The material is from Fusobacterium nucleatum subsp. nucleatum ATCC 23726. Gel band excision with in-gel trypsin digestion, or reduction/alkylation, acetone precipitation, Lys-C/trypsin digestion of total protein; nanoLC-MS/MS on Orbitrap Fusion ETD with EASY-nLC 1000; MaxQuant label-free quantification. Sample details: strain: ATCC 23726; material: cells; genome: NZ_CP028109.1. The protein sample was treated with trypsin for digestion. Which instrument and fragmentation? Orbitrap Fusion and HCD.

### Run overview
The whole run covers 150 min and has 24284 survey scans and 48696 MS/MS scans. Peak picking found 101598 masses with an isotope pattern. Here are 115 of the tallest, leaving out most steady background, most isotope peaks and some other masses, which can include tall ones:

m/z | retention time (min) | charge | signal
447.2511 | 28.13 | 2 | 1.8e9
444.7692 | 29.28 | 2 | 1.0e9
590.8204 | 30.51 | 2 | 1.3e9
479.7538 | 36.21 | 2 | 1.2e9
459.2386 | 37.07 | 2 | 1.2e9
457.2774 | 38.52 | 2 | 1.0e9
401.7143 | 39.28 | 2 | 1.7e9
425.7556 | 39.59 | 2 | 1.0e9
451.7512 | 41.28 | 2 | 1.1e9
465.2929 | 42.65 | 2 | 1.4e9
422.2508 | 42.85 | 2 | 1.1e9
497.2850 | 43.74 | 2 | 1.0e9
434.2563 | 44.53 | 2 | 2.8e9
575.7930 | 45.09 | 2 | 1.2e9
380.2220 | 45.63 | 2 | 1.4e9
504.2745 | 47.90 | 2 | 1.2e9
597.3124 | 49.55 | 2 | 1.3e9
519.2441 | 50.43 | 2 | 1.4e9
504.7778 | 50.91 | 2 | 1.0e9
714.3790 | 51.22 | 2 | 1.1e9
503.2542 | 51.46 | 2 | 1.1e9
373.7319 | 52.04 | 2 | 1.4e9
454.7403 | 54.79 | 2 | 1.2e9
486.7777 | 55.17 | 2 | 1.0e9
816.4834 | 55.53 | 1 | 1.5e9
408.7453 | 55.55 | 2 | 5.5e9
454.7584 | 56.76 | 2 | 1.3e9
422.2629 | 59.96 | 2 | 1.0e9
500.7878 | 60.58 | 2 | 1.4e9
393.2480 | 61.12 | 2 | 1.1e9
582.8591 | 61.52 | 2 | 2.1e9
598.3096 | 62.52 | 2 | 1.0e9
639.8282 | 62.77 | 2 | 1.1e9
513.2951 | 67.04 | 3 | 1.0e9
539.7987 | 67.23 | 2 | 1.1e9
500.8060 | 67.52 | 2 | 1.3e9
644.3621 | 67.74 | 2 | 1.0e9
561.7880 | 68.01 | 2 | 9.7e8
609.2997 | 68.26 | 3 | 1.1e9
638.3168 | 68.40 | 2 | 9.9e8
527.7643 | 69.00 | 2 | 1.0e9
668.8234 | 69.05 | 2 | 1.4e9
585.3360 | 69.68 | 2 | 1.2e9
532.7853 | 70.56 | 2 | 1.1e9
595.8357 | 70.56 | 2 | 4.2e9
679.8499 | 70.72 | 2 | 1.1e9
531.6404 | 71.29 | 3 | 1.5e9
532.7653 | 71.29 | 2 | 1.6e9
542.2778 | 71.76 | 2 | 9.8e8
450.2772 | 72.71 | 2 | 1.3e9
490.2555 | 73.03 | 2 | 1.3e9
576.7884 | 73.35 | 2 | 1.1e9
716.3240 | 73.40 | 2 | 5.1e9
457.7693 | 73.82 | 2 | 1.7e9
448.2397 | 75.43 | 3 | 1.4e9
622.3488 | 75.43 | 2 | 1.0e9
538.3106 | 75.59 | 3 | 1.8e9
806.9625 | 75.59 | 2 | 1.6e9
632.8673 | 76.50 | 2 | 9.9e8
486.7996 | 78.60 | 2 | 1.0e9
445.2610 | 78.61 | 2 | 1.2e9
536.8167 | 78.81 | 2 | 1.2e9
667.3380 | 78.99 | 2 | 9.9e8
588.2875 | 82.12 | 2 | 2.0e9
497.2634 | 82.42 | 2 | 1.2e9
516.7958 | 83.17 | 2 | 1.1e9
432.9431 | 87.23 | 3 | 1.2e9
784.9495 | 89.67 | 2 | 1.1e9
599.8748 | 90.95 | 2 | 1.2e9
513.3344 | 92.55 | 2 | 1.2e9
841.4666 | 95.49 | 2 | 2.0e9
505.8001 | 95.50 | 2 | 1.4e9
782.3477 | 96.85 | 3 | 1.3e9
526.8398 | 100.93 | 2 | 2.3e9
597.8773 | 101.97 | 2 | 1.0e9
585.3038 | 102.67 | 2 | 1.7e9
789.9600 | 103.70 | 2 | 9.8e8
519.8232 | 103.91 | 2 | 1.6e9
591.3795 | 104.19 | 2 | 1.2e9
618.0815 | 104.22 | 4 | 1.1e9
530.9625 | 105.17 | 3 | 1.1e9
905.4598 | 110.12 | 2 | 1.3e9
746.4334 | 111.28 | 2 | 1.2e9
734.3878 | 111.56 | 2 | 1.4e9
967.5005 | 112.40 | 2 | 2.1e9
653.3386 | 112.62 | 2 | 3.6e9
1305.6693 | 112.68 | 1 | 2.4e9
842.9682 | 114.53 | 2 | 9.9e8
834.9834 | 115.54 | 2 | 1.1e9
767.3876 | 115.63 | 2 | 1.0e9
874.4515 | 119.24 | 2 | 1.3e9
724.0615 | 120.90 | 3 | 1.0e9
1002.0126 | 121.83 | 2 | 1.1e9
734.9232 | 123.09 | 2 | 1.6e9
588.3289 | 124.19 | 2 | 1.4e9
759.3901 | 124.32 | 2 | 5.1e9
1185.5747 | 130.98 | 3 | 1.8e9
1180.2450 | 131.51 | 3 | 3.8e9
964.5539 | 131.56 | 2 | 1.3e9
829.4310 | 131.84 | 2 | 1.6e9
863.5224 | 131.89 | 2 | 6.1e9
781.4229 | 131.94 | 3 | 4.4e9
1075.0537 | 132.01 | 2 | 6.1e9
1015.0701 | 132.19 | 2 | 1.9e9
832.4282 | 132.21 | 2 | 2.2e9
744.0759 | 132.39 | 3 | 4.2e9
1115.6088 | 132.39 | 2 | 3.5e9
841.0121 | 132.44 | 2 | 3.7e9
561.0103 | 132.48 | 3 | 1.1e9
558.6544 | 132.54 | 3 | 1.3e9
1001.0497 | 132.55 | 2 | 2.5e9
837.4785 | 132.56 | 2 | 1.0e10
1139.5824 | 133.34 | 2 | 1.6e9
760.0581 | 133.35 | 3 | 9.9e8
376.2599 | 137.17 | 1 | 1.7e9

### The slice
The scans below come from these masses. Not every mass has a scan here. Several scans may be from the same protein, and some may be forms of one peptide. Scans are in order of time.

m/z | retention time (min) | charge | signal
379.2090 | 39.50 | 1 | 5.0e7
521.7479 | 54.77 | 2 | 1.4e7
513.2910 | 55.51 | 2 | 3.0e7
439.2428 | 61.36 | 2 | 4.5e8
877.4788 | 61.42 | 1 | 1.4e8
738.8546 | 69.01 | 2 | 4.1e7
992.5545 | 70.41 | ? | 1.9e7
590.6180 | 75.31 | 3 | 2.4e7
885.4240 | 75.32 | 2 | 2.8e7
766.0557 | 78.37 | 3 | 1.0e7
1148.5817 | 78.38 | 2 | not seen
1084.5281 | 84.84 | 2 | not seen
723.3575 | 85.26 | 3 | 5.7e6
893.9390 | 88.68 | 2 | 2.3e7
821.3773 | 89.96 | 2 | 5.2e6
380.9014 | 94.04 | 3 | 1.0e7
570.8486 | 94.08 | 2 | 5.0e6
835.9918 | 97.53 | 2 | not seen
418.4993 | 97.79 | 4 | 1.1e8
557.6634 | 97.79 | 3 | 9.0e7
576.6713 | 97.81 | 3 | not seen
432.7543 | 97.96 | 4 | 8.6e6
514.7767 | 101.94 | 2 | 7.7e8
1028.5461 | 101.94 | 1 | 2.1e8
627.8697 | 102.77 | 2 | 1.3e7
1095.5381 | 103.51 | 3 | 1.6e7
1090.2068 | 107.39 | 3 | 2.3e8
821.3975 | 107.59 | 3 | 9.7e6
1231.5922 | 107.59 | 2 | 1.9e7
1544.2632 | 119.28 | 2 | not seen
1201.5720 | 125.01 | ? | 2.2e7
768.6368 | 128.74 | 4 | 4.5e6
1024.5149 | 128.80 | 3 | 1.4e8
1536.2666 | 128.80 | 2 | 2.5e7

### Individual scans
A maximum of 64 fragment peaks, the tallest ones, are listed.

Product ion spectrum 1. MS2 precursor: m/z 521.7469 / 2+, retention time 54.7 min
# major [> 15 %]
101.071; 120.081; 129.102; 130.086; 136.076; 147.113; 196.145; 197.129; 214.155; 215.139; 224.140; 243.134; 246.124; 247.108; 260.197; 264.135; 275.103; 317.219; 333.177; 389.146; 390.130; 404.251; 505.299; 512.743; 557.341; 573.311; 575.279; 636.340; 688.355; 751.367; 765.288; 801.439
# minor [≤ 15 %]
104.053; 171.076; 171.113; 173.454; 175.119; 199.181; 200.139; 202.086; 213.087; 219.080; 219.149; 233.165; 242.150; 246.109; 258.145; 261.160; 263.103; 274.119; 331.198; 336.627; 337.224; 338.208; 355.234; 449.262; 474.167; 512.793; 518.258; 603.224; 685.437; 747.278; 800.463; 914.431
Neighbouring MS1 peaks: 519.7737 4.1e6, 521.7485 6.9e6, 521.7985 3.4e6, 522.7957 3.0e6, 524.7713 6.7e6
Labelled peaks:
147.11,y1 +K
260.20,y2 +L
317.22,y3 +G
404.25,y4 +S
505.30,y5 +T
636.34,y6 +M
751.37,y7 +D
914.43,y8 +Y
129.10,y1-18
130.09,y1-17
274.12,b2-18
275.10,b2-17
389.15,b3-18
390.13,b3-17
765.29,b7-18
101.07,a1
264.14,a2
512.74,precursor-18^2
246.11,TSG internal
258.15,SGL internal
104.05,M immonium
136.08,Y immonium
Sequence: QYDMTSGLK
P(correct): 0.50
Alternatives: QYDMTSGIK - 0.50
From: Pyruvate synthase (nifJ, D5RD18)
Probably co-isolated: QLLIGGQGEK, charge 2, m/z 521.80; its peaks: b2 242.15, y3 333.18, b3 355.23, y5 518.26, y6 575.28

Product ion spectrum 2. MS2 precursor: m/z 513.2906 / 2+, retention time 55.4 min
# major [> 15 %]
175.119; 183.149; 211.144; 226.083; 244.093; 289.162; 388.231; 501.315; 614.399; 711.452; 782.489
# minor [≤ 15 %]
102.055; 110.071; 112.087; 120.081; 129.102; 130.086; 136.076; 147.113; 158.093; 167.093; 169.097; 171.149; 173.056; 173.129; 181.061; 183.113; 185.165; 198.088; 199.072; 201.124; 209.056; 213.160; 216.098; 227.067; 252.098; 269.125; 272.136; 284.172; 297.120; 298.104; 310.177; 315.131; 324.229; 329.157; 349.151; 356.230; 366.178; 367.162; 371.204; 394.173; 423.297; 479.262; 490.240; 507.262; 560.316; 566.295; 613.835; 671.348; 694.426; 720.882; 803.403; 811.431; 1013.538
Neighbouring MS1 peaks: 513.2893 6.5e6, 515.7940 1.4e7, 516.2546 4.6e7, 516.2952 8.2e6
Labelled peaks:
175.12,y1 +R
289.16,y3 +GG
388.23,y4 +V
501.32,y5 +I
614.40,y6 +I
711.45,y7 +P
356.23,y7^2
782.49,y8 +A
244.09,b2 +EN
315.13,b3 +A
158.09,y1-17
272.14,y3-17
371.20,y4-17
694.43,y7-17
226.08,b2-18
227.07,b2-17
297.12,b3-18
298.10,b3-17
394.17,b4-18
507.26,b5-18
102.06,a1
216.10,a2
169.10,AP internal
183.15,PI-28 internal
185.17,IV-28 internal
211.14,PI internal
213.16,IV internal
324.23,PII internal
423.30,PIIV internal
112.09,R-17 immonium
Sequence: ENAPIIVGGR
P(correct): 0.50
Alternatives: ENAPLIVGGR - 0.50
From: Pyruvate synthase (nifJ, D5RD18)

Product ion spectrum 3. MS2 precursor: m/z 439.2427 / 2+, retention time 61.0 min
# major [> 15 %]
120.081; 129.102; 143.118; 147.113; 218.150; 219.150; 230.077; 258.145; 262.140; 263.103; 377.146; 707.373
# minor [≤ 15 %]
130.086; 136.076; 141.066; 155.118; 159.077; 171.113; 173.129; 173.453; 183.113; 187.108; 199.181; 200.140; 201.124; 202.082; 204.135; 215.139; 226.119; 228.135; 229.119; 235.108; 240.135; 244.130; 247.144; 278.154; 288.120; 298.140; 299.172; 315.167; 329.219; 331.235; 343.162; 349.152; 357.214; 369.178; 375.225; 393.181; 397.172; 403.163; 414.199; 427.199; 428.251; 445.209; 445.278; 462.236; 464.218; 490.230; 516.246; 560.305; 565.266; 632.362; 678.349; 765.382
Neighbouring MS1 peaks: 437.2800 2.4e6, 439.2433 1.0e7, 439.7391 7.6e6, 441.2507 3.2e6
Labelled peaks:
147.11,y1 +K
218.15,y2 +A
331.24,y3 +L
445.28,y4 +N
560.31,y5 +D
707.37,y6 +F
171.11,b2 +AV
129.10,y1-18
130.09,y1-17
200.14,y2-18
201.12,y2-17
428.25,y4-17
143.12,a2
202.08,DN-28 internal
219.15,VF-28 internal
228.14,NL internal
230.08,DN internal
235.11,FD-28 internal
247.14,VF internal
263.10,FD internal
299.17,NLA internal
343.16,DNL internal
377.15,FDN internal
414.20,DNLA internal
490.23,FDNL internal
120.08,F immonium
Sequence: AVFDNLAK
P(correct): 0.99
From: Pyruvate synthase (nifJ, D5RD18)

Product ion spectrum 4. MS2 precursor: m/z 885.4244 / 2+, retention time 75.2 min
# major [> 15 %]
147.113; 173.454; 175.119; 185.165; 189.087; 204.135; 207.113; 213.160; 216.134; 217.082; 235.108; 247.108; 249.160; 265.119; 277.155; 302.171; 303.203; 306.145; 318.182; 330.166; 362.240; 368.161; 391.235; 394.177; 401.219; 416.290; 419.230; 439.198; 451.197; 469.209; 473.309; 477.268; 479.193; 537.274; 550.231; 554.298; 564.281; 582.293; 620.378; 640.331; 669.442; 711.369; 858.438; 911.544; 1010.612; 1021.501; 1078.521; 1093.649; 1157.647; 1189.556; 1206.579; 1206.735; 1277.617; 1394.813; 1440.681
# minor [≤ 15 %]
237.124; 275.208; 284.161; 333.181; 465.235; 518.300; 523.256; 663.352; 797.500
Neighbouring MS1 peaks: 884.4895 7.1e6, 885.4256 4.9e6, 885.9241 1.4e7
Labelled peaks:
147.11,y1 +K
275.21,y2 +K
362.24,y3 +S
477.27,y4 +D
640.33,y5 +Y
711.37,y6 +A
858.44,y7 +F
1021.50,y8 +Y
1078.52,y9 +G
1206.58,y10 +Q
1277.62,y11 +A
1440.68,y12 +Y
217.08,b2 +TD
330.17,b3 +L
1189.56,y10-17
189.09,a2
302.17,a3
368.16,GYF internal
439.20,GYFA internal
Sequence: TDLYAQGYFAYDSKK
P(correct): 0.99
From: Pyruvate synthase (nifJ, D5RD18)

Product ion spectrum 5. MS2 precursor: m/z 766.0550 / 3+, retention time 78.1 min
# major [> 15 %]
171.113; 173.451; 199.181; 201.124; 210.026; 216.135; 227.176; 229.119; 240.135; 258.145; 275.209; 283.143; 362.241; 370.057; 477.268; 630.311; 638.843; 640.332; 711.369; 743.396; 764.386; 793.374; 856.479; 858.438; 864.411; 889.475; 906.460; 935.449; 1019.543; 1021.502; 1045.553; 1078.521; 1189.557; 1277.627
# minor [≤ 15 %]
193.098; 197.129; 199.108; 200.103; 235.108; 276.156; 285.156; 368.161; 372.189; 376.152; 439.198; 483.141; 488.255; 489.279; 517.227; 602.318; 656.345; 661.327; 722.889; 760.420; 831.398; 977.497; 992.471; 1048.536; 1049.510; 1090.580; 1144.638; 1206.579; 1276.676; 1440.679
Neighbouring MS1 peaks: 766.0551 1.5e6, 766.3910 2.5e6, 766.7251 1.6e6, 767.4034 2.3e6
Compared with scan 4, the neutral mass is about 526.31 Da heavier. The peaks in common include scan 4's y5, y6, y7, y8, y9, y10, y11 and y12. Shifted by that mass: that scan's b2 to 743.40 (b7 here), b3 to 856.48 (b8 here).
Labelled peaks:
275.21,y2 +KK
362.24,y3 +S
477.27,y4 +D
640.33,y5 +Y
711.37,y6 +A
858.44,y7 +F
1021.50,y8 +Y
1078.52,y9 +G
1206.58,y10 +Q
1277.63,y11 +A
1440.68,y12 +Y
227.18,b2 +II
743.40,b7
856.48,b8 +L
1019.54,b9 +Y
1090.58,b10 +A
1189.56,y10-17
630.31,y11-18^2
199.18,a2
171.11,IG internal
200.10,AQ internal
201.12,DL-28 internal
216.14,SK internal
229.12,DL internal
235.11,YA internal
368.16,GYF internal
439.20,GYFA internal
Sequence: IIGDKTDLYAQGYFAYDSKK
P(correct): 0.99
From: Pyruvate synthase (nifJ, D5RD18)

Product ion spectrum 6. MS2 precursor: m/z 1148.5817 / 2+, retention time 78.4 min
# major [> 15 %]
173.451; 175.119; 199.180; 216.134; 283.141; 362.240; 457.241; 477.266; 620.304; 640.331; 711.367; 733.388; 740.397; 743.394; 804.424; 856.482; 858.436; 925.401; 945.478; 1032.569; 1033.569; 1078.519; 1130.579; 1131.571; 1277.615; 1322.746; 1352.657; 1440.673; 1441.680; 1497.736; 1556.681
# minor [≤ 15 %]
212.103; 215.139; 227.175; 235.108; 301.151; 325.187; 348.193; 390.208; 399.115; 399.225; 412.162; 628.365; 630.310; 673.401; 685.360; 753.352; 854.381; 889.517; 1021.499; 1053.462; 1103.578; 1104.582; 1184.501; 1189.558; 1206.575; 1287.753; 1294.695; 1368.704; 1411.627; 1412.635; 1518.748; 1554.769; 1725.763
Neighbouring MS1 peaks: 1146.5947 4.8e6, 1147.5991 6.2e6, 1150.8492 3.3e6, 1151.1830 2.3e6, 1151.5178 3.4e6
Same neutral mass as scan 5, at another charge and at about the same time. Recurring here: scan 5's y5, y6, y7, y8, y9, y10, y11 and y12.
Labelled peaks:
362.24,y3 +SKK
477.27,y4 +D
640.33,y5 +Y
711.37,y6 +A
858.44,y7 +F
1021.50,y8 +Y
1078.52,y9 +G
1206.58,y10 +Q
1277.62,y11 +A
1440.67,y12 +Y
227.18,b2 +II
399.23,b4 +GD
628.37,b6 +KT
743.39,b7 +D
856.48,b8 +L
1189.56,y10-17
630.31,y11-18^2
199.18,a2
301.15,GDK internal
348.19,LYA internal
1441.68,y12 isotope
Sequence: IIGDKTDLYAQGYFAYDSKK
P(correct): 0.99
From: Pyruvate synthase (nifJ, D5RD18)

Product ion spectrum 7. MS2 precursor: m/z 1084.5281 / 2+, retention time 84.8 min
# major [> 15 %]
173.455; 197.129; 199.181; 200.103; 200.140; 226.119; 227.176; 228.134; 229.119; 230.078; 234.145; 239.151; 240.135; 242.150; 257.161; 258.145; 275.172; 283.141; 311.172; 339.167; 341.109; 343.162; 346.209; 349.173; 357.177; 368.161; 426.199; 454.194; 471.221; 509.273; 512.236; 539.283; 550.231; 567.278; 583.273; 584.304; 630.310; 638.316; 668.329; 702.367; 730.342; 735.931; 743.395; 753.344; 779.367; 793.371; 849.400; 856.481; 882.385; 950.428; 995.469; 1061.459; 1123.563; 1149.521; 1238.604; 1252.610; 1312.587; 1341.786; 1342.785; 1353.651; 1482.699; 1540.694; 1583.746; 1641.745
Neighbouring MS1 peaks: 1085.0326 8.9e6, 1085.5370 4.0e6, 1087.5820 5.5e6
Relative to scan 5, the neutral mass is about 128.10 Da lighter. Shared peaks include scan 5's b2, b7 and b8. Shifted by that mass: scan 5's y3 to 234.15 (y2 here), y4 to 349.17 (y3 here), y5 to 512.24 (y4 here), y6 to 583.27 (y5 here), y7 to 730.34 (y6 here).
Labelled peaks:
234.15,y2 +SK
349.17,y3 +D
512.24,y4 +Y
583.27,y5 +A
730.34,y6 +F
950.43,y8 +GY
1149.52,y10 +AQ
1312.59,y11 +Y
1540.69,y13 +DL
1641.75,y14 +T
227.18,b2 +II
743.40,b7
856.48,b8 +L
1061.46,y9-17
199.18,a2
368.16,GYF internal
Sequence: IIGDKTDLYAQGYFAYDSK
P(correct): 0.99
From: Pyruvate synthase (nifJ, D5RD18)
Probably co-isolated: GALDNLTETEKLEDEYAQK, charge 2, m/z 1084.02; its peaks: b3 242.15, y2 275.17, y3 346.21, b4 357.18, b5 471.22, y4 509.27, b6 584.30, y5 638.32, y6 753.34, y7 882.39, y8 995.47, y9 1123.56, y10 1252.61, y11 1353.65, y12 1482.70, y13 1583.75

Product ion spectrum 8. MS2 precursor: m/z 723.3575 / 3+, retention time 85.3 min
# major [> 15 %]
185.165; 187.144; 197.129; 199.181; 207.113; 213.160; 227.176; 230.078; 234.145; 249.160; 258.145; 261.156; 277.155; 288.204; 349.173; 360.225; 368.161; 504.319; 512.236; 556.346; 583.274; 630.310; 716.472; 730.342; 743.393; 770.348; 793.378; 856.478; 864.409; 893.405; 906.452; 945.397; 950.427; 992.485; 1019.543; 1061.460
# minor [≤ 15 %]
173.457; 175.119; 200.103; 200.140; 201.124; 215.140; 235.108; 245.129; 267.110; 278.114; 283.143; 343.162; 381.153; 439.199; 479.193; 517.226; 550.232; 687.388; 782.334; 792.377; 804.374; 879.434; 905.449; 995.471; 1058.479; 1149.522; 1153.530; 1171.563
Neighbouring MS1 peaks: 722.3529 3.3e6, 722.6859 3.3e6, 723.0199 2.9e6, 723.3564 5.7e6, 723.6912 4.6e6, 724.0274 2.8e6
Same neutral mass as scan 7, in a different charge state and at about the same time. Shared peaks include scan 7's b8, y2, y3, y4, y5, y6, y8 and y10.
Labelled peaks:
234.15,y2 +SK
349.17,y3 +D
512.24,y4 +Y
583.27,y5 +A
730.34,y6 +F
893.41,y7 +Y
950.43,y8 +G
1149.52,y10 +AQ
227.18,b2 +II
743.39,b7
856.48,b8 +L
1019.54,b9 +Y
1061.46,y9-17
199.18,a2
368.16,GYF internal
439.20,GYFA internal
Sequence: IIGDKTDLYAQGYFAYDSK
P(correct): 0.99
From: Pyruvate synthase (nifJ, D5RD18)

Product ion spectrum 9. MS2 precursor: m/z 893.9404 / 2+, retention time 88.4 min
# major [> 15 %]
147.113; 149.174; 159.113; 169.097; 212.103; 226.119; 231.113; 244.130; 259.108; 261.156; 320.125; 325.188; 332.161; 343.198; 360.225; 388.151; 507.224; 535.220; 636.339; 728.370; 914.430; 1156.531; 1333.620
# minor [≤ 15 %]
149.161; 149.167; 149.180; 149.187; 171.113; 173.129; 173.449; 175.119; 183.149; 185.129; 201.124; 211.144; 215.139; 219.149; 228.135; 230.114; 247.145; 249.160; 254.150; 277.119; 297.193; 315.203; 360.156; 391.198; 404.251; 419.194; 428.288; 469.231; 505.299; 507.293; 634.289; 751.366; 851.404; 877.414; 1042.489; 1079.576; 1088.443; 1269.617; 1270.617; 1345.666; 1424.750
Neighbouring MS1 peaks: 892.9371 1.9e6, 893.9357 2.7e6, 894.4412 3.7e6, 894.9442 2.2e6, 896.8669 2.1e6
Labelled peaks:
147.11,y1 +K
404.25,y4 +SGL
505.30,y5 +T
636.34,y6 +M
751.37,y7 +D
914.43,y8 +Y
1042.49,y9 +Q
1156.53,y10 +N
1269.62,y11 +L
169.10,b2-18
159.11,a2
332.16,PAY internal
391.20,YLN internal
1270.62,y11 isotope
Sequence: SVPAYLNQYDMTSGLK
P(correct): 0.99
From: Pyruvate synthase (nifJ, D5RD18)

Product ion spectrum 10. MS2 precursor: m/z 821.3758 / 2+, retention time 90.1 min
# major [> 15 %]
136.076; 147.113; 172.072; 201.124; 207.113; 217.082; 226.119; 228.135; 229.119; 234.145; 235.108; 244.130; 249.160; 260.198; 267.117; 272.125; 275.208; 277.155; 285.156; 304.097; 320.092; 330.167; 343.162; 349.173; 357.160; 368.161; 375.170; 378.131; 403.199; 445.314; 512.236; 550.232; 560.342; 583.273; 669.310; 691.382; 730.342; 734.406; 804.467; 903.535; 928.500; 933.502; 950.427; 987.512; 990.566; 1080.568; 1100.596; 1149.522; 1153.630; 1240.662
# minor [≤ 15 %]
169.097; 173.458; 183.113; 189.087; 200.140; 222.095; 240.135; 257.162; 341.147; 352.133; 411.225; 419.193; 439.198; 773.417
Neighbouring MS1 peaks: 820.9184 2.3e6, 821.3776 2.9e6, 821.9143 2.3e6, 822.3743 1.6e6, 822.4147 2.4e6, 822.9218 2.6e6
Compared with scan 4, the neutral mass is about 128.10 Da lighter. Shared peaks include that scan's b2, b3 and y1. Moved by the same mass: scan 4's y3 to 234.15 (y2 here), y4 to 349.17 (y3 here), y5 to 512.24 (y4 here), y6 to 583.27 (y5 here), y7 to 730.34 (y6 here).
Labelled peaks:
147.11,y1 +K
234.15,y2 +S
349.17,y3 +D
512.24,y4 +Y
583.27,y5 +A
730.34,y6 +F
950.43,y8 +GY
1149.52,y10 +AQ
217.08,b2 +TD
330.17,b3 +L
189.09,a2
368.16,GYF internal
439.20,GYFA internal
136.08,Y immonium
Sequence: TDLYAQGYFAYDSK
P(correct): 0.99
From: Pyruvate synthase (nifJ, D5RD18)

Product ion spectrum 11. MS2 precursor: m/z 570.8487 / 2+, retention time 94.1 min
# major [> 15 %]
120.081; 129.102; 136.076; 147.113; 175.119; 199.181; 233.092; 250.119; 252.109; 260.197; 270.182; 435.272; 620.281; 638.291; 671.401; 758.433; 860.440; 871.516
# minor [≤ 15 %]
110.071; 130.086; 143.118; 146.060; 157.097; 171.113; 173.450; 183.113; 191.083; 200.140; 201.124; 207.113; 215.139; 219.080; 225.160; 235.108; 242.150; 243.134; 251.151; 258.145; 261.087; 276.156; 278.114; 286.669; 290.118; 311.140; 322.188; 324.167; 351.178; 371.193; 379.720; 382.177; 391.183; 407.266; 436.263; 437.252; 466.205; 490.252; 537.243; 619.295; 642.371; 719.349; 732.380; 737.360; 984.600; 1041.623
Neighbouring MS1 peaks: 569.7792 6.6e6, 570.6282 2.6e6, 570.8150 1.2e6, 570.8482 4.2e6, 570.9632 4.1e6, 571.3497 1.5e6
Labelled peaks:
175.12,y1 +R
322.19,y2 +F
435.27,y3 +L
671.40,y5 +VH
758.43,y6 +S
379.72,y6^2
871.52,y7 +I
436.26,y7^2
984.60,y8 +L
1041.62,y9 +G
157.10,b2 +VG
270.18,b3 +L
129.10,a2
324.17,SVH internal
437.25,ISVH internal
110.07,H immonium
120.08,F immonium
Sequence: VGLISVHLFR
P(correct): 0.99
From: Pyruvate synthase (nifJ, D5RD18)

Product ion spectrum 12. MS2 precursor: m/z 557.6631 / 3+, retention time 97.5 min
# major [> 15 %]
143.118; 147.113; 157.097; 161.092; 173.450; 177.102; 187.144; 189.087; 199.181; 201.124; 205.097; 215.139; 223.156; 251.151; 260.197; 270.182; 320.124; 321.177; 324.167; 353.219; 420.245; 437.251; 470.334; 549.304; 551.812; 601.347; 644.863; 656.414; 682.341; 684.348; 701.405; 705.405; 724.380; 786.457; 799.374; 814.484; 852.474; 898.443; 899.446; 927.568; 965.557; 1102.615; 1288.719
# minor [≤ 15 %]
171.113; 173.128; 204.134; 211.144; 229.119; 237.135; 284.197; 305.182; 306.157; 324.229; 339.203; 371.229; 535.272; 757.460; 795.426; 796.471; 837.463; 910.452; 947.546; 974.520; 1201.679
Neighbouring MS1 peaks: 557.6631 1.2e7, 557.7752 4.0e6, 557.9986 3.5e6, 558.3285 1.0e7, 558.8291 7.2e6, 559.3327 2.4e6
Against scan 11, the neutral mass is about 530.28 Da heavier. Shared peaks include that scan's b2 and b3. Shifted by that mass: scan 11's y1 to 705.41 (y6 here), y2 to 852.47 (y7 here), y3 to 965.56 (y8 here), y5 to 1201.68 (y10 here), y6 to 1288.72 (y11 here).
Labelled peaks:
147.11,y1 +K
305.18,y3 +SA
549.30,y5 +PF
705.41,y6 +R
852.47,y7 +F
965.56,y8 +L
1102.62,y9 +H
551.81,y9^2
1201.68,y10 +V
601.35,y10^2
1288.72,y11 +S
644.86,y11^2
701.41,y12^2 +I
786.46,y14^2 +GL
157.10,b2 +VG
270.18,b3 +L
201.12,y2-17
947.55,y8-18
143.12,GL-28 internal
171.11,GL internal
223.16,HL-28 internal
237.14,VH internal
251.15,HL internal
284.20,GLI internal
306.16,SVH-18 internal
324.17,SVH internal
371.23,GLIS internal
437.25,ISVH internal
Sequence: VGLISVHLFRPFSAK
P(correct): 0.99
From: Pyruvate synthase (nifJ, D5RD18)

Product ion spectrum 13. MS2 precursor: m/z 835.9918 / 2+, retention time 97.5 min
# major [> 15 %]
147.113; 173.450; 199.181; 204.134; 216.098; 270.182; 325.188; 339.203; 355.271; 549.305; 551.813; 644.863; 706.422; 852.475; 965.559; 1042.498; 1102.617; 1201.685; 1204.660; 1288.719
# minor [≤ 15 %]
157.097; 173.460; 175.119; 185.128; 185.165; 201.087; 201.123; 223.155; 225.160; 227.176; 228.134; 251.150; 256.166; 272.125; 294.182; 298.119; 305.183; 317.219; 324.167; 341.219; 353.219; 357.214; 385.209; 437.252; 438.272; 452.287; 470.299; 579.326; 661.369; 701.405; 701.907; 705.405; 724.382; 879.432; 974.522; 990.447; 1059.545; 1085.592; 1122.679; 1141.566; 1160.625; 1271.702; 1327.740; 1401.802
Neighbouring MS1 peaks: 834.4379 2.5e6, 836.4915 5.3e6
Same neutral mass as scan 12, at another charge and at about the same time. The peaks in common include that scan's y7, y8, y9, y9^2, y10, y11, y11^2 and y12^2.
Labelled peaks:
147.11,y1 +K
305.18,y3 +SA
549.31,y5 +PF
705.41,y6 +R
852.48,y7 +F
965.56,y8 +L
1102.62,y9 +H
551.81,y9^2
1201.69,y10 +V
1288.72,y11 +S
644.86,y11^2
1401.80,y12 +I
701.41,y12^2
157.10,b2 +VG
270.18,b3 +L
470.30,b5 +IS
706.42,b7 +VH
1122.68,b10 +LFR
201.12,y2-17
1085.59,y9-17
1271.70,y11-17
452.29,b5-18
199.18,LI-28 internal
223.16,HL-28 internal
227.18,LI internal
251.15,HL internal
324.17,SVH internal
437.25,ISVH internal
701.91,y12^2 isotope
Sequence: VGLISVHLFRPFSAK
P(correct): 0.99
From: Pyruvate synthase (nifJ, D5RD18)

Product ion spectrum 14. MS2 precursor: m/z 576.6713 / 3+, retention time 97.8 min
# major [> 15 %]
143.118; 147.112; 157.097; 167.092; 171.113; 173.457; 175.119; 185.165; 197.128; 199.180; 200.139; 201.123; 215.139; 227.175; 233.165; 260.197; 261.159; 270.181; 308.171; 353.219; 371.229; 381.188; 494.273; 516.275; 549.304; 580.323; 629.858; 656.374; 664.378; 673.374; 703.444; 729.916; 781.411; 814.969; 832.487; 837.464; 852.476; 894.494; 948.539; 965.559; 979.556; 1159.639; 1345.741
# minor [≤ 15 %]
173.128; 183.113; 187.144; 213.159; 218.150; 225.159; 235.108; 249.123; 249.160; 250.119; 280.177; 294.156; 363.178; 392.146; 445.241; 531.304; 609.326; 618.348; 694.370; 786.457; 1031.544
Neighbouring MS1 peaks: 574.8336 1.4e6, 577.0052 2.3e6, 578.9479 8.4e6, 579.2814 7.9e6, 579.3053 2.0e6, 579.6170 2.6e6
Relative to scan 13, this peptide measures about 57.02 Da heavier. Recurring here: that scan's b2, b3, y1, y5, y7 and y8. Shifted by that mass, divided by the ion's charge: scan 13's y9 to 1159.64, y9^2 to 580.32, y11 to 1345.74, y11^2 to 673.37, y12^2 to 729.92.
Labelled peaks:
147.11,y1 +K
218.15,y2 +A
549.30,y5 +PFS
852.48,y7 +FR
965.56,y8 +L
1159.64,y9 +H(cam)
580.32,y9^2
629.86,y10^2 +V
1345.74,y11 +S
673.37,y11^2
729.92,y12^2 +I
786.46,y13^2 +L
814.97,y14^2 +G
157.10,b2 +VG
270.18,b3 +L
200.14,y2-18
201.12,y2-17
948.54,y8-17
143.12,GL-28 internal
171.11,GL internal
199.18,LI-28 internal
227.18,LI internal
233.17,LF-28 internal
235.11,FS internal
261.16,LF internal
280.18,H(cam)L-28 internal
294.16,VH(cam) internal
308.17,H(cam)L internal
363.18,SVH(cam)-18 internal
371.23,GLIS internal
381.19,SVH(cam) internal
494.27,ISVH(cam) internal
Sequence: VGLISVH(cam)LFRPFSAK
P(correct): 0.90
From: Pyruvate synthase (nifJ, D5RD18)

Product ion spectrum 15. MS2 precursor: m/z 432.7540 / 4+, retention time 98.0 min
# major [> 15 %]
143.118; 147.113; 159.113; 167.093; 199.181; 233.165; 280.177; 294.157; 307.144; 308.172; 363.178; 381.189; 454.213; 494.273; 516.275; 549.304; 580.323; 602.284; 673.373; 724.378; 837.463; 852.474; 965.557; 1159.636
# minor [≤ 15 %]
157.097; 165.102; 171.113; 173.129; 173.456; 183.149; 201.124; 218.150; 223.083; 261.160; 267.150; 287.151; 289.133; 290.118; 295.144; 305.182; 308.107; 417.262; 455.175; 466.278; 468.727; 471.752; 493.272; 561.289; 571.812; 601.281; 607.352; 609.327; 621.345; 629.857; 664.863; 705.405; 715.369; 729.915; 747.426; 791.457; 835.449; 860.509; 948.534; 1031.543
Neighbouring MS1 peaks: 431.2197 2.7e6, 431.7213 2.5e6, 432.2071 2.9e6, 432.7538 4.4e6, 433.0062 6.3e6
The same neutral mass as scan 14, in a different charge state and at about the same time. Shared peaks include scan 14's y5, y7, y8, y9, y9^2, y10^2, y11^2 and y12^2.
Labelled peaks:
147.11,y1 +K
218.15,y2 +A
305.18,y3 +S
549.30,y5 +PF
705.41,y6 +R
852.47,y7 +F
965.56,y8 +L
1159.64,y9 +H(cam)
580.32,y9^2
629.86,y10^2 +V
673.37,y11^2 +S
729.92,y12^2 +I
157.10,b2 +VG
201.12,y2-17
835.45,y7-17
948.53,y8-17
571.81,y9-17^2
621.35,y10-17^2
664.86,y11-17^2
363.18,SVH(cam)-18 internal
381.19,SVH(cam) internal
417.26,LFR internal
494.27,ISVH(cam) internal
Sequence: VGLISVH(cam)LFRPFSAK
P(correct): 0.90
From: Pyruvate synthase (nifJ, D5RD18)

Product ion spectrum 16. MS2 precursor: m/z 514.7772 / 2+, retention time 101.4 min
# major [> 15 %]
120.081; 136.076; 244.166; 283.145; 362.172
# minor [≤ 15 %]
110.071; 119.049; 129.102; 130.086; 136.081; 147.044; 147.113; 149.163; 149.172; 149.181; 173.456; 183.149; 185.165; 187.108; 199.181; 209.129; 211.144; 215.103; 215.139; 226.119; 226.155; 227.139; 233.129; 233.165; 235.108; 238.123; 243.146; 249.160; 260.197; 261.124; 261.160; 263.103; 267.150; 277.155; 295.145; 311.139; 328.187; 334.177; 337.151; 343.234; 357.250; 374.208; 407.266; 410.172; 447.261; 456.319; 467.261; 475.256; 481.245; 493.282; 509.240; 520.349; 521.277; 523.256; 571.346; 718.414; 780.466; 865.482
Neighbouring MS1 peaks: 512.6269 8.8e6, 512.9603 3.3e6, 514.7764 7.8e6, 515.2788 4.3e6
Labelled peaks:
147.11,y1 +K
244.17,y2 +P
357.25,y3 +L
456.32,y4 +V
571.35,y5 +D
718.41,y6 +F
865.48,y7 +F
311.14,b2 +YF
129.10,y1-18
130.09,y1-17
226.16,y2-18
227.14,y2-17
283.15,a2
183.15,LP-28 internal
187.11,DV-28 internal
211.14,LP internal
215.10,DV internal
235.11,FD-28 internal
263.10,FD internal
267.15,FF-28 internal
295.15,FF internal
328.19,DVL internal
362.17,FDV internal
410.17,FFD internal
475.26,FDVL internal
509.24,FFDV internal
120.08,F immonium
136.08,Y immonium
Sequence: YFFDVLPK
P(correct): 0.99
From: Pyruvate synthase (nifJ, D5RD18)

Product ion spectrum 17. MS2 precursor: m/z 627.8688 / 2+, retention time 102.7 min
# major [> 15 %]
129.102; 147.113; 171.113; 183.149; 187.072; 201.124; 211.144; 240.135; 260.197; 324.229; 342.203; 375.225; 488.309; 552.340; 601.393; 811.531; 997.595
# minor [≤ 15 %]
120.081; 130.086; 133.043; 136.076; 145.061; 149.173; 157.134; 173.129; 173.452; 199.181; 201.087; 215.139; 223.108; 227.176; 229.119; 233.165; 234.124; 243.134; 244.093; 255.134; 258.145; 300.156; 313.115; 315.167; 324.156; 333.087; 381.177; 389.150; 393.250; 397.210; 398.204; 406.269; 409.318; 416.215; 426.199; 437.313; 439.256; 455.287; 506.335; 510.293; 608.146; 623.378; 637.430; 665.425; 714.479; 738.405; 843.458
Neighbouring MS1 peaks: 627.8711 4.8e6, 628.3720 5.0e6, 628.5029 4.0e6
Labelled peaks:
147.11,y1 +K
260.20,y2 +I
375.23,y3 +D
488.31,y4 +L
601.39,y5 +L
714.48,y6 +L
811.53,y7 +P
406.27,y7^2
997.60,y9 +GE
145.06,b2 +GS
258.15,b3 +L
315.17,b4 +G
129.10,y1-18
130.09,y1-17
240.14,b3-18
426.20,b5-18
300.16,LGE internal
324.23,PLL internal
342.20,LLD internal
397.21,LGEP internal
437.31,PLLL internal
455.29,LLLD internal
552.34,PLLLD internal
665.43,PLLLDI internal
Sequence: GSLGEPLLLDIK
P(correct): 0.99
From: Pyruvate synthase (nifJ, D5RD18)

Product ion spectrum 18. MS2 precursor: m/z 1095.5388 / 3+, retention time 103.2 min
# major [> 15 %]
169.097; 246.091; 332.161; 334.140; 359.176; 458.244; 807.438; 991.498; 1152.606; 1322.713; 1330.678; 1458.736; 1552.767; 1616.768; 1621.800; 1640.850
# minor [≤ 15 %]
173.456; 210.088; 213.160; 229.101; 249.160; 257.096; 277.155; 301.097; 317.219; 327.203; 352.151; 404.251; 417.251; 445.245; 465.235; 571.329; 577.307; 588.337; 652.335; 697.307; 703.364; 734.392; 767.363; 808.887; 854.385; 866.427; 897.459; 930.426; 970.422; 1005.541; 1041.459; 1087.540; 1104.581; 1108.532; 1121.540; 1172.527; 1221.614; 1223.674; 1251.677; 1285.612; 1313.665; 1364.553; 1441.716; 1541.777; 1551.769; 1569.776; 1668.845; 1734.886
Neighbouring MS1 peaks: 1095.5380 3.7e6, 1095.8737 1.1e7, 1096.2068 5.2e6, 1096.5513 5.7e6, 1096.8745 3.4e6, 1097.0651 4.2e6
Labelled peaks:
317.22,y3 +GLK
404.25,y4 +S
652.34,y6 +M(ox)T
767.36,y7 +D
930.43,y8 +Y
1172.53,y10 +NQ
1285.61,y11 +L
1616.77,y14 +PAY
808.89,y14^2
352.15,b3 +STY
465.24,b4 +L
807.44,b7 +VSR
1005.54,b9 +PT
1152.61,b10 +F
1251.68,b11 +V
1322.71,b12 +A
1569.78,b14 +C(cam)S
1668.85,b15 +V
588.34,y6-64
703.36,y7-64
866.43,y8-64
1041.46,y9-17
1108.53,y10-64
1221.61,y11-64
1552.77,y14-64
334.14,b3-18
1551.77,b14-18
991.50,b18-18^2
1223.67,a11
1541.78,a14
1640.85,a15
332.16,PAY internal
445.25,PTFV internal
Sequence: STYLVSRPTFVAC(cam)SVPAYLNQYDM(ox)TSGLK
P(correct): 0.99
From: Pyruvate synthase (nifJ, D5RD18)

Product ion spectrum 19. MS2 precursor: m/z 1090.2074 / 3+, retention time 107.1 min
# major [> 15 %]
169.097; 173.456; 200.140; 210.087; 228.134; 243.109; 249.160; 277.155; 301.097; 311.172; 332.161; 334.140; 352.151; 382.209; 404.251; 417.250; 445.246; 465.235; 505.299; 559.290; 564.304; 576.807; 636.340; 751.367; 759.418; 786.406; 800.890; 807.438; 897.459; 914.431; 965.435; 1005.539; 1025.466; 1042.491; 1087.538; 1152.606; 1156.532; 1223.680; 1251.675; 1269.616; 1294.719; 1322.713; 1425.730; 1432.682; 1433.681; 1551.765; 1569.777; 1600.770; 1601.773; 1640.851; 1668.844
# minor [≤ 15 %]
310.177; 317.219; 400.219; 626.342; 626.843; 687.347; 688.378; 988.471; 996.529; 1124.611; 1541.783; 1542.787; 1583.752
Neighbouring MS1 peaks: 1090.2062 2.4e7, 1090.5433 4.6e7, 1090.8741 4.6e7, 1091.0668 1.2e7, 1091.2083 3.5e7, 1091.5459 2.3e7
Compared with scan 18, the neutral mass is about 15.99 Da lighter. The peaks in common include scan 18's b9, b10, b11, b12, b14, b15, y3 and y4. Shifted by that mass: scan 18's y6 to 636.34, y7 to 751.37, y8 to 914.43, y10 to 1156.53, y11 to 1269.62.
Labelled peaks:
317.22,y3 +GLK
404.25,y4 +S
505.30,y5 +T
636.34,y6 +M
751.37,y7 +D
914.43,y8 +Y
1042.49,y9 +Q
1156.53,y10 +N
1269.62,y11 +L
1432.68,y12 +Y
1600.77,y14 +PA
800.89,y14^2
352.15,b3 +STY
465.24,b4 +L
564.30,b5 +V
807.44,b7 +SR
1005.54,b9 +PT
1152.61,b10 +F
576.81,b10^2
1251.68,b11 +V
626.34,b11^2
1322.71,b12 +A
1569.78,b14 +C(cam)S
1668.84,b15 +V
1025.47,y9-17
1583.75,y14-17
965.44,y17-17^2
334.14,b3-18
1551.77,b14-18
1124.61,a10
1223.68,a11
1294.72,a12
1541.78,a14
1640.85,a15
169.10,PA internal
200.14,LN-28 internal
228.13,LN internal
243.11,NQ internal
249.16,YL-28 internal
277.16,YL internal
332.16,PAY internal
445.25,PTFV internal
559.29,PAYLN internal
687.35,PAYLNQ internal
626.84,b11^2 isotope
1433.68,y12 isotope
1542.79,a14 isotope
1601.77,y14 isotope
Sequence: STYLVSRPTFVAC(cam)SVPAYLNQYDMTSGLK
P(correct): 0.99
From: Pyruvate synthase (nifJ, D5RD18)

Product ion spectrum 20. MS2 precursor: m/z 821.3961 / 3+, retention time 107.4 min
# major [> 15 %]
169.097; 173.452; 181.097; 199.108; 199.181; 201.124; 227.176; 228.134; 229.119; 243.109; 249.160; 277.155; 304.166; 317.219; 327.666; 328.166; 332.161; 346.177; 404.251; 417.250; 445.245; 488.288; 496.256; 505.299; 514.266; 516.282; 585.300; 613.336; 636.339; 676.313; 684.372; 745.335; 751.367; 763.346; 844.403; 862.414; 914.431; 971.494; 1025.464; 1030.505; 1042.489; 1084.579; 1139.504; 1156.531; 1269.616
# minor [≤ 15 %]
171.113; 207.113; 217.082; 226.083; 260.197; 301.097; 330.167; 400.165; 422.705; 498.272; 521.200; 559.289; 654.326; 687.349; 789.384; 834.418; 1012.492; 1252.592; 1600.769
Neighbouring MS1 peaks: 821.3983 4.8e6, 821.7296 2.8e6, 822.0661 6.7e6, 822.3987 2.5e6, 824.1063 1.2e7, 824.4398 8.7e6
Against scan 9, this peptide measures about 675.30 Da heavier. Shared peaks include scan 9's y4, y5, y6, y7, y8, y9, y10 and y11.
Labelled peaks:
260.20,y2 +LK
317.22,y3 +G
404.25,y4 +S
505.30,y5 +T
636.34,y6 +M
751.37,y7 +D
914.43,y8 +Y
1042.49,y9 +Q
1156.53,y10 +N
1269.62,y11 +L
1600.77,y14 +PAY
199.11,b2 +PT
346.18,b3 +F
445.25,b4 +V
516.28,b5 +A
676.31,b6 +C(cam)
763.35,b7 +S
862.41,b8 +V
1030.51,b10 +PA
1025.46,y9-17
1139.50,y10-17
1252.59,y11-17
181.10,b2-18
328.17,b3-18
498.27,b5-18
745.34,b7-18
844.40,b8-18
1012.49,b10-18
171.11,a2
417.25,a4
488.29,a5
834.42,a8
169.10,PA internal
228.13,LN internal
243.11,NQ internal
249.16,YL-28 internal
277.16,YL internal
332.16,PAY internal
521.20,NQYD internal
559.29,PAYLN internal
687.35,PAYLNQ internal
Sequence: PTFVAC(cam)SVPAYLNQYDMTSGLK
P(correct): 0.99
From: Pyruvate synthase (nifJ, D5RD18)

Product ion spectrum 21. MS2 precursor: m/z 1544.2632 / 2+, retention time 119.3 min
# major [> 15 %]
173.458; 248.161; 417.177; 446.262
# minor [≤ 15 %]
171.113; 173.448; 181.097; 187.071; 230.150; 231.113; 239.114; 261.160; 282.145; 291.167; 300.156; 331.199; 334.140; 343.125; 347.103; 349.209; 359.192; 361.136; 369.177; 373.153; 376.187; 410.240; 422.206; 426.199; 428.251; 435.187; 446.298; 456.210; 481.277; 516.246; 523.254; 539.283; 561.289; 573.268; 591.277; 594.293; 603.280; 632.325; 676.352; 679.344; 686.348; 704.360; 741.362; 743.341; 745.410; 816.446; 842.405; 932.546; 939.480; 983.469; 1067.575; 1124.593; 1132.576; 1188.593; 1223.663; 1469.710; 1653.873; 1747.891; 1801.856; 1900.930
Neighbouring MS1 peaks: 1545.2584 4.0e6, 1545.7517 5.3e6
Labelled peaks:
248.16,y2 +TK
349.21,y3 +T
446.26,y4 +P
561.29,y5 +D
632.33,y6 +A
745.41,y7 +L
816.45,y8 +A
1188.59,y12
187.07,b2 +DA
334.14,b3 +F
435.19,b4 +T
591.28,b6 +VG
704.36,b7 +I
230.15,y2-18
331.20,y3-18
428.25,y4-18
1067.58,y11-64
1124.59,y12-64
1223.66,y13-64
1653.87,y17-64
417.18,b4-18
516.25,b5-18
573.27,b6-18
686.35,b7-18
171.11,GI internal
239.11,TH internal
300.16,LAD internal
373.15,GPAM(ox) internal
Sequence: DAFTVGIVDDVTHTSLEVGPAM(ox)ALADPTTK
P(correct): 0.90
From: Pyruvate synthase (nifJ, D5RD18)

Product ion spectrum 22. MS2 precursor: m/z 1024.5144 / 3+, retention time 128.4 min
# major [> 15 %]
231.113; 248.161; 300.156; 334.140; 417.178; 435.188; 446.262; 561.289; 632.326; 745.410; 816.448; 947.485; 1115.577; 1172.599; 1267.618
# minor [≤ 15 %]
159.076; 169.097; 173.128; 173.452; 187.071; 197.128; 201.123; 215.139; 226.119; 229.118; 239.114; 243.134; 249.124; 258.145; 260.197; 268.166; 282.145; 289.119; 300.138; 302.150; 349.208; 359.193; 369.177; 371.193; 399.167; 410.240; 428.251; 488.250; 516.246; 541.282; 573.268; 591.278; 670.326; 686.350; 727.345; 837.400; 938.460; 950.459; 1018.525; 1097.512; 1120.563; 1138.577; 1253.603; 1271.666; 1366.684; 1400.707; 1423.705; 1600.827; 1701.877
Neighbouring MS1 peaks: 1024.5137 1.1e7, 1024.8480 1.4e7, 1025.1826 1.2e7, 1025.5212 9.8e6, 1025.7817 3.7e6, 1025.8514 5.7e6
Relative to scan 21, this peptide measures about 15.99 Da lighter. The peaks in common include scan 21's b6, y2, y3, y4, y5, y6, y7 and y8. Shifted by that mass: scan 21's y12 to 1172.60.
Labelled peaks:
248.16,y2 +TK
349.21,y3 +T
446.26,y4 +P
561.29,y5 +D
632.33,y6 +A
745.41,y7 +L
816.45,y8 +A
947.49,y9 +M
1018.53,y10 +A
1115.58,y11 +P
1172.60,y12 +G
1271.67,y13 +V
1400.71,y14 +E
1600.83,y16 +SL
1701.88,y17 +T
187.07,b2 +DA
334.14,b3 +F
435.19,b4 +T
591.28,b6 +VG
428.25,y4-18
417.18,b4-18
516.25,b5-18
573.27,b6-18
686.35,b7-18
159.08,a2
169.10,PA internal
173.13,TV-28 internal
201.12,TV internal
215.14,LE-28 internal
226.12,GPA internal
229.12,EV internal
231.11,FT-18 internal
239.11,TH internal
243.13,LE internal
249.12,FT internal
258.15,TVG internal
300.14,PAM internal
300.16,LAD internal
371.19,ALAD internal
Sequence: DAFTVGIVDDVTHTSLEVGPAMALADPTTK
P(correct): 0.99
From: Pyruvate synthase (nifJ, D5RD18)

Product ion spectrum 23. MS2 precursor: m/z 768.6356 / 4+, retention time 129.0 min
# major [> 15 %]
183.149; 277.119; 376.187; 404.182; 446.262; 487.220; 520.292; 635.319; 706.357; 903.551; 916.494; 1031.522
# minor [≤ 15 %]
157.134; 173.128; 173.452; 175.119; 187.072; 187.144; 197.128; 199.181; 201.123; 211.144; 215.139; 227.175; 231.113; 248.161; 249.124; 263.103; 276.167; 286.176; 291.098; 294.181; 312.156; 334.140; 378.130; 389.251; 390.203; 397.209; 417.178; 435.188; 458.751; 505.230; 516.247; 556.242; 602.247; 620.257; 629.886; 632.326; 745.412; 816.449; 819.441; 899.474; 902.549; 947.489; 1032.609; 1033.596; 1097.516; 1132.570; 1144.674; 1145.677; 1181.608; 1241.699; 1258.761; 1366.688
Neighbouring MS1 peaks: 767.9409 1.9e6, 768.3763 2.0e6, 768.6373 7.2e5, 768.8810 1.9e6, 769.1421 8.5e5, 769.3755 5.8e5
Same neutral mass as scan 22, at another charge. The peaks in common include scan 22's b3, b4, y2, y4, y6, y7, y8 and y9.
Labelled peaks:
248.16,y2 +TK
446.26,y4 +PT
632.33,y6 +AD
745.41,y7 +L
816.45,y8 +A
947.49,y9 +M
187.07,b2 +DA
334.14,b3 +F
435.19,b4 +T
417.18,b4-18
516.25,b5-18
Sequence: DAFTVGIVDDVTHTSLEVGPAMALADPTTK
P(correct): 0.90
From: Pyruvate synthase (nifJ, D5RD18)

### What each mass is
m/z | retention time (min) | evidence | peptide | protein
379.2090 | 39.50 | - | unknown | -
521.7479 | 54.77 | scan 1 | QYDMTSGLK (I or L uncertain) | nifJ
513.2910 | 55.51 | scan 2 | ENAPIIVGGR (I or L uncertain) | nifJ
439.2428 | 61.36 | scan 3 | AVFDNLAK | nifJ
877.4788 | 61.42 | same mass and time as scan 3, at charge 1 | AVFDNLAK | nifJ
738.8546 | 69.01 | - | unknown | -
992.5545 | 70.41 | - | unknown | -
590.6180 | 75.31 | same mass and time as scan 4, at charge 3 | TDLYAQGYFAYDSKK | nifJ
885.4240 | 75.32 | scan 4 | TDLYAQGYFAYDSKK | nifJ
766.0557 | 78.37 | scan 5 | IIGDKTDLYAQGYFAYDSKK | nifJ
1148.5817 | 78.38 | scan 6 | IIGDKTDLYAQGYFAYDSKK | nifJ
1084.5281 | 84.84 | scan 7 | IIGDKTDLYAQGYFAYDSK | nifJ
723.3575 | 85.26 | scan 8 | IIGDKTDLYAQGYFAYDSK | nifJ
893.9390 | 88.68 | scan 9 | SVPAYLNQYDMTSGLK | nifJ
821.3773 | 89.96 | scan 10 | TDLYAQGYFAYDSK | nifJ
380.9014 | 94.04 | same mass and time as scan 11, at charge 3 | VGLISVHLFR | nifJ
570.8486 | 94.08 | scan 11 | VGLISVHLFR | nifJ
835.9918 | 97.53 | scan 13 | VGLISVHLFRPFSAK | nifJ
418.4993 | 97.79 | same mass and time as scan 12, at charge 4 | VGLISVHLFRPFSAK | nifJ
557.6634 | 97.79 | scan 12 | VGLISVHLFRPFSAK | nifJ
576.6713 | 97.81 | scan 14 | VGLISVH(cam)LFRPFSAK | nifJ
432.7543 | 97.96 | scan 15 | VGLISVH(cam)LFRPFSAK | nifJ
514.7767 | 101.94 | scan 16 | YFFDVLPK | nifJ
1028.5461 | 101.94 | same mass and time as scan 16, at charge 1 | YFFDVLPK | nifJ
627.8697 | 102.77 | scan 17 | GSLGEPLLLDIK | nifJ
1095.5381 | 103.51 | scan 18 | STYLVSRPTFVAC(cam)SVPAYLNQYDM(ox)TSGLK | nifJ
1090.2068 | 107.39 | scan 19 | STYLVSRPTFVAC(cam)SVPAYLNQYDMTSGLK | nifJ
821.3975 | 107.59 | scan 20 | PTFVAC(cam)SVPAYLNQYDMTSGLK | nifJ
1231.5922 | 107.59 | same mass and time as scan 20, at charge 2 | PTFVAC(cam)SVPAYLNQYDMTSGLK | nifJ
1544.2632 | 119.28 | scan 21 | DAFTVGIVDDVTHTSLEVGPAM(ox)ALADPTTK | nifJ
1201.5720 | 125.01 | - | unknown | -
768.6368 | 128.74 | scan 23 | DAFTVGIVDDVTHTSLEVGPAMALADPTTK | nifJ
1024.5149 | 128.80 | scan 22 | DAFTVGIVDDVTHTSLEVGPAMALADPTTK | nifJ
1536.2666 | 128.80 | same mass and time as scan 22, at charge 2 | DAFTVGIVDDVTHTSLEVGPAMALADPTTK | nifJ

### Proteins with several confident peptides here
- Scans 1, 2, 3, 4, 5, 6, 7, 8, 9, 10, 11, 12, 13, 14, 15, 16, 17, 18, 19, 20, 21, 22 and 23: 15 peptides of Pyruvate synthase (nifJ, D5RD18). These scans cover residues 297-319, 334-345, 352-361, 376-383, 388-417, 439-458 and 476-504 of its 1188 residues.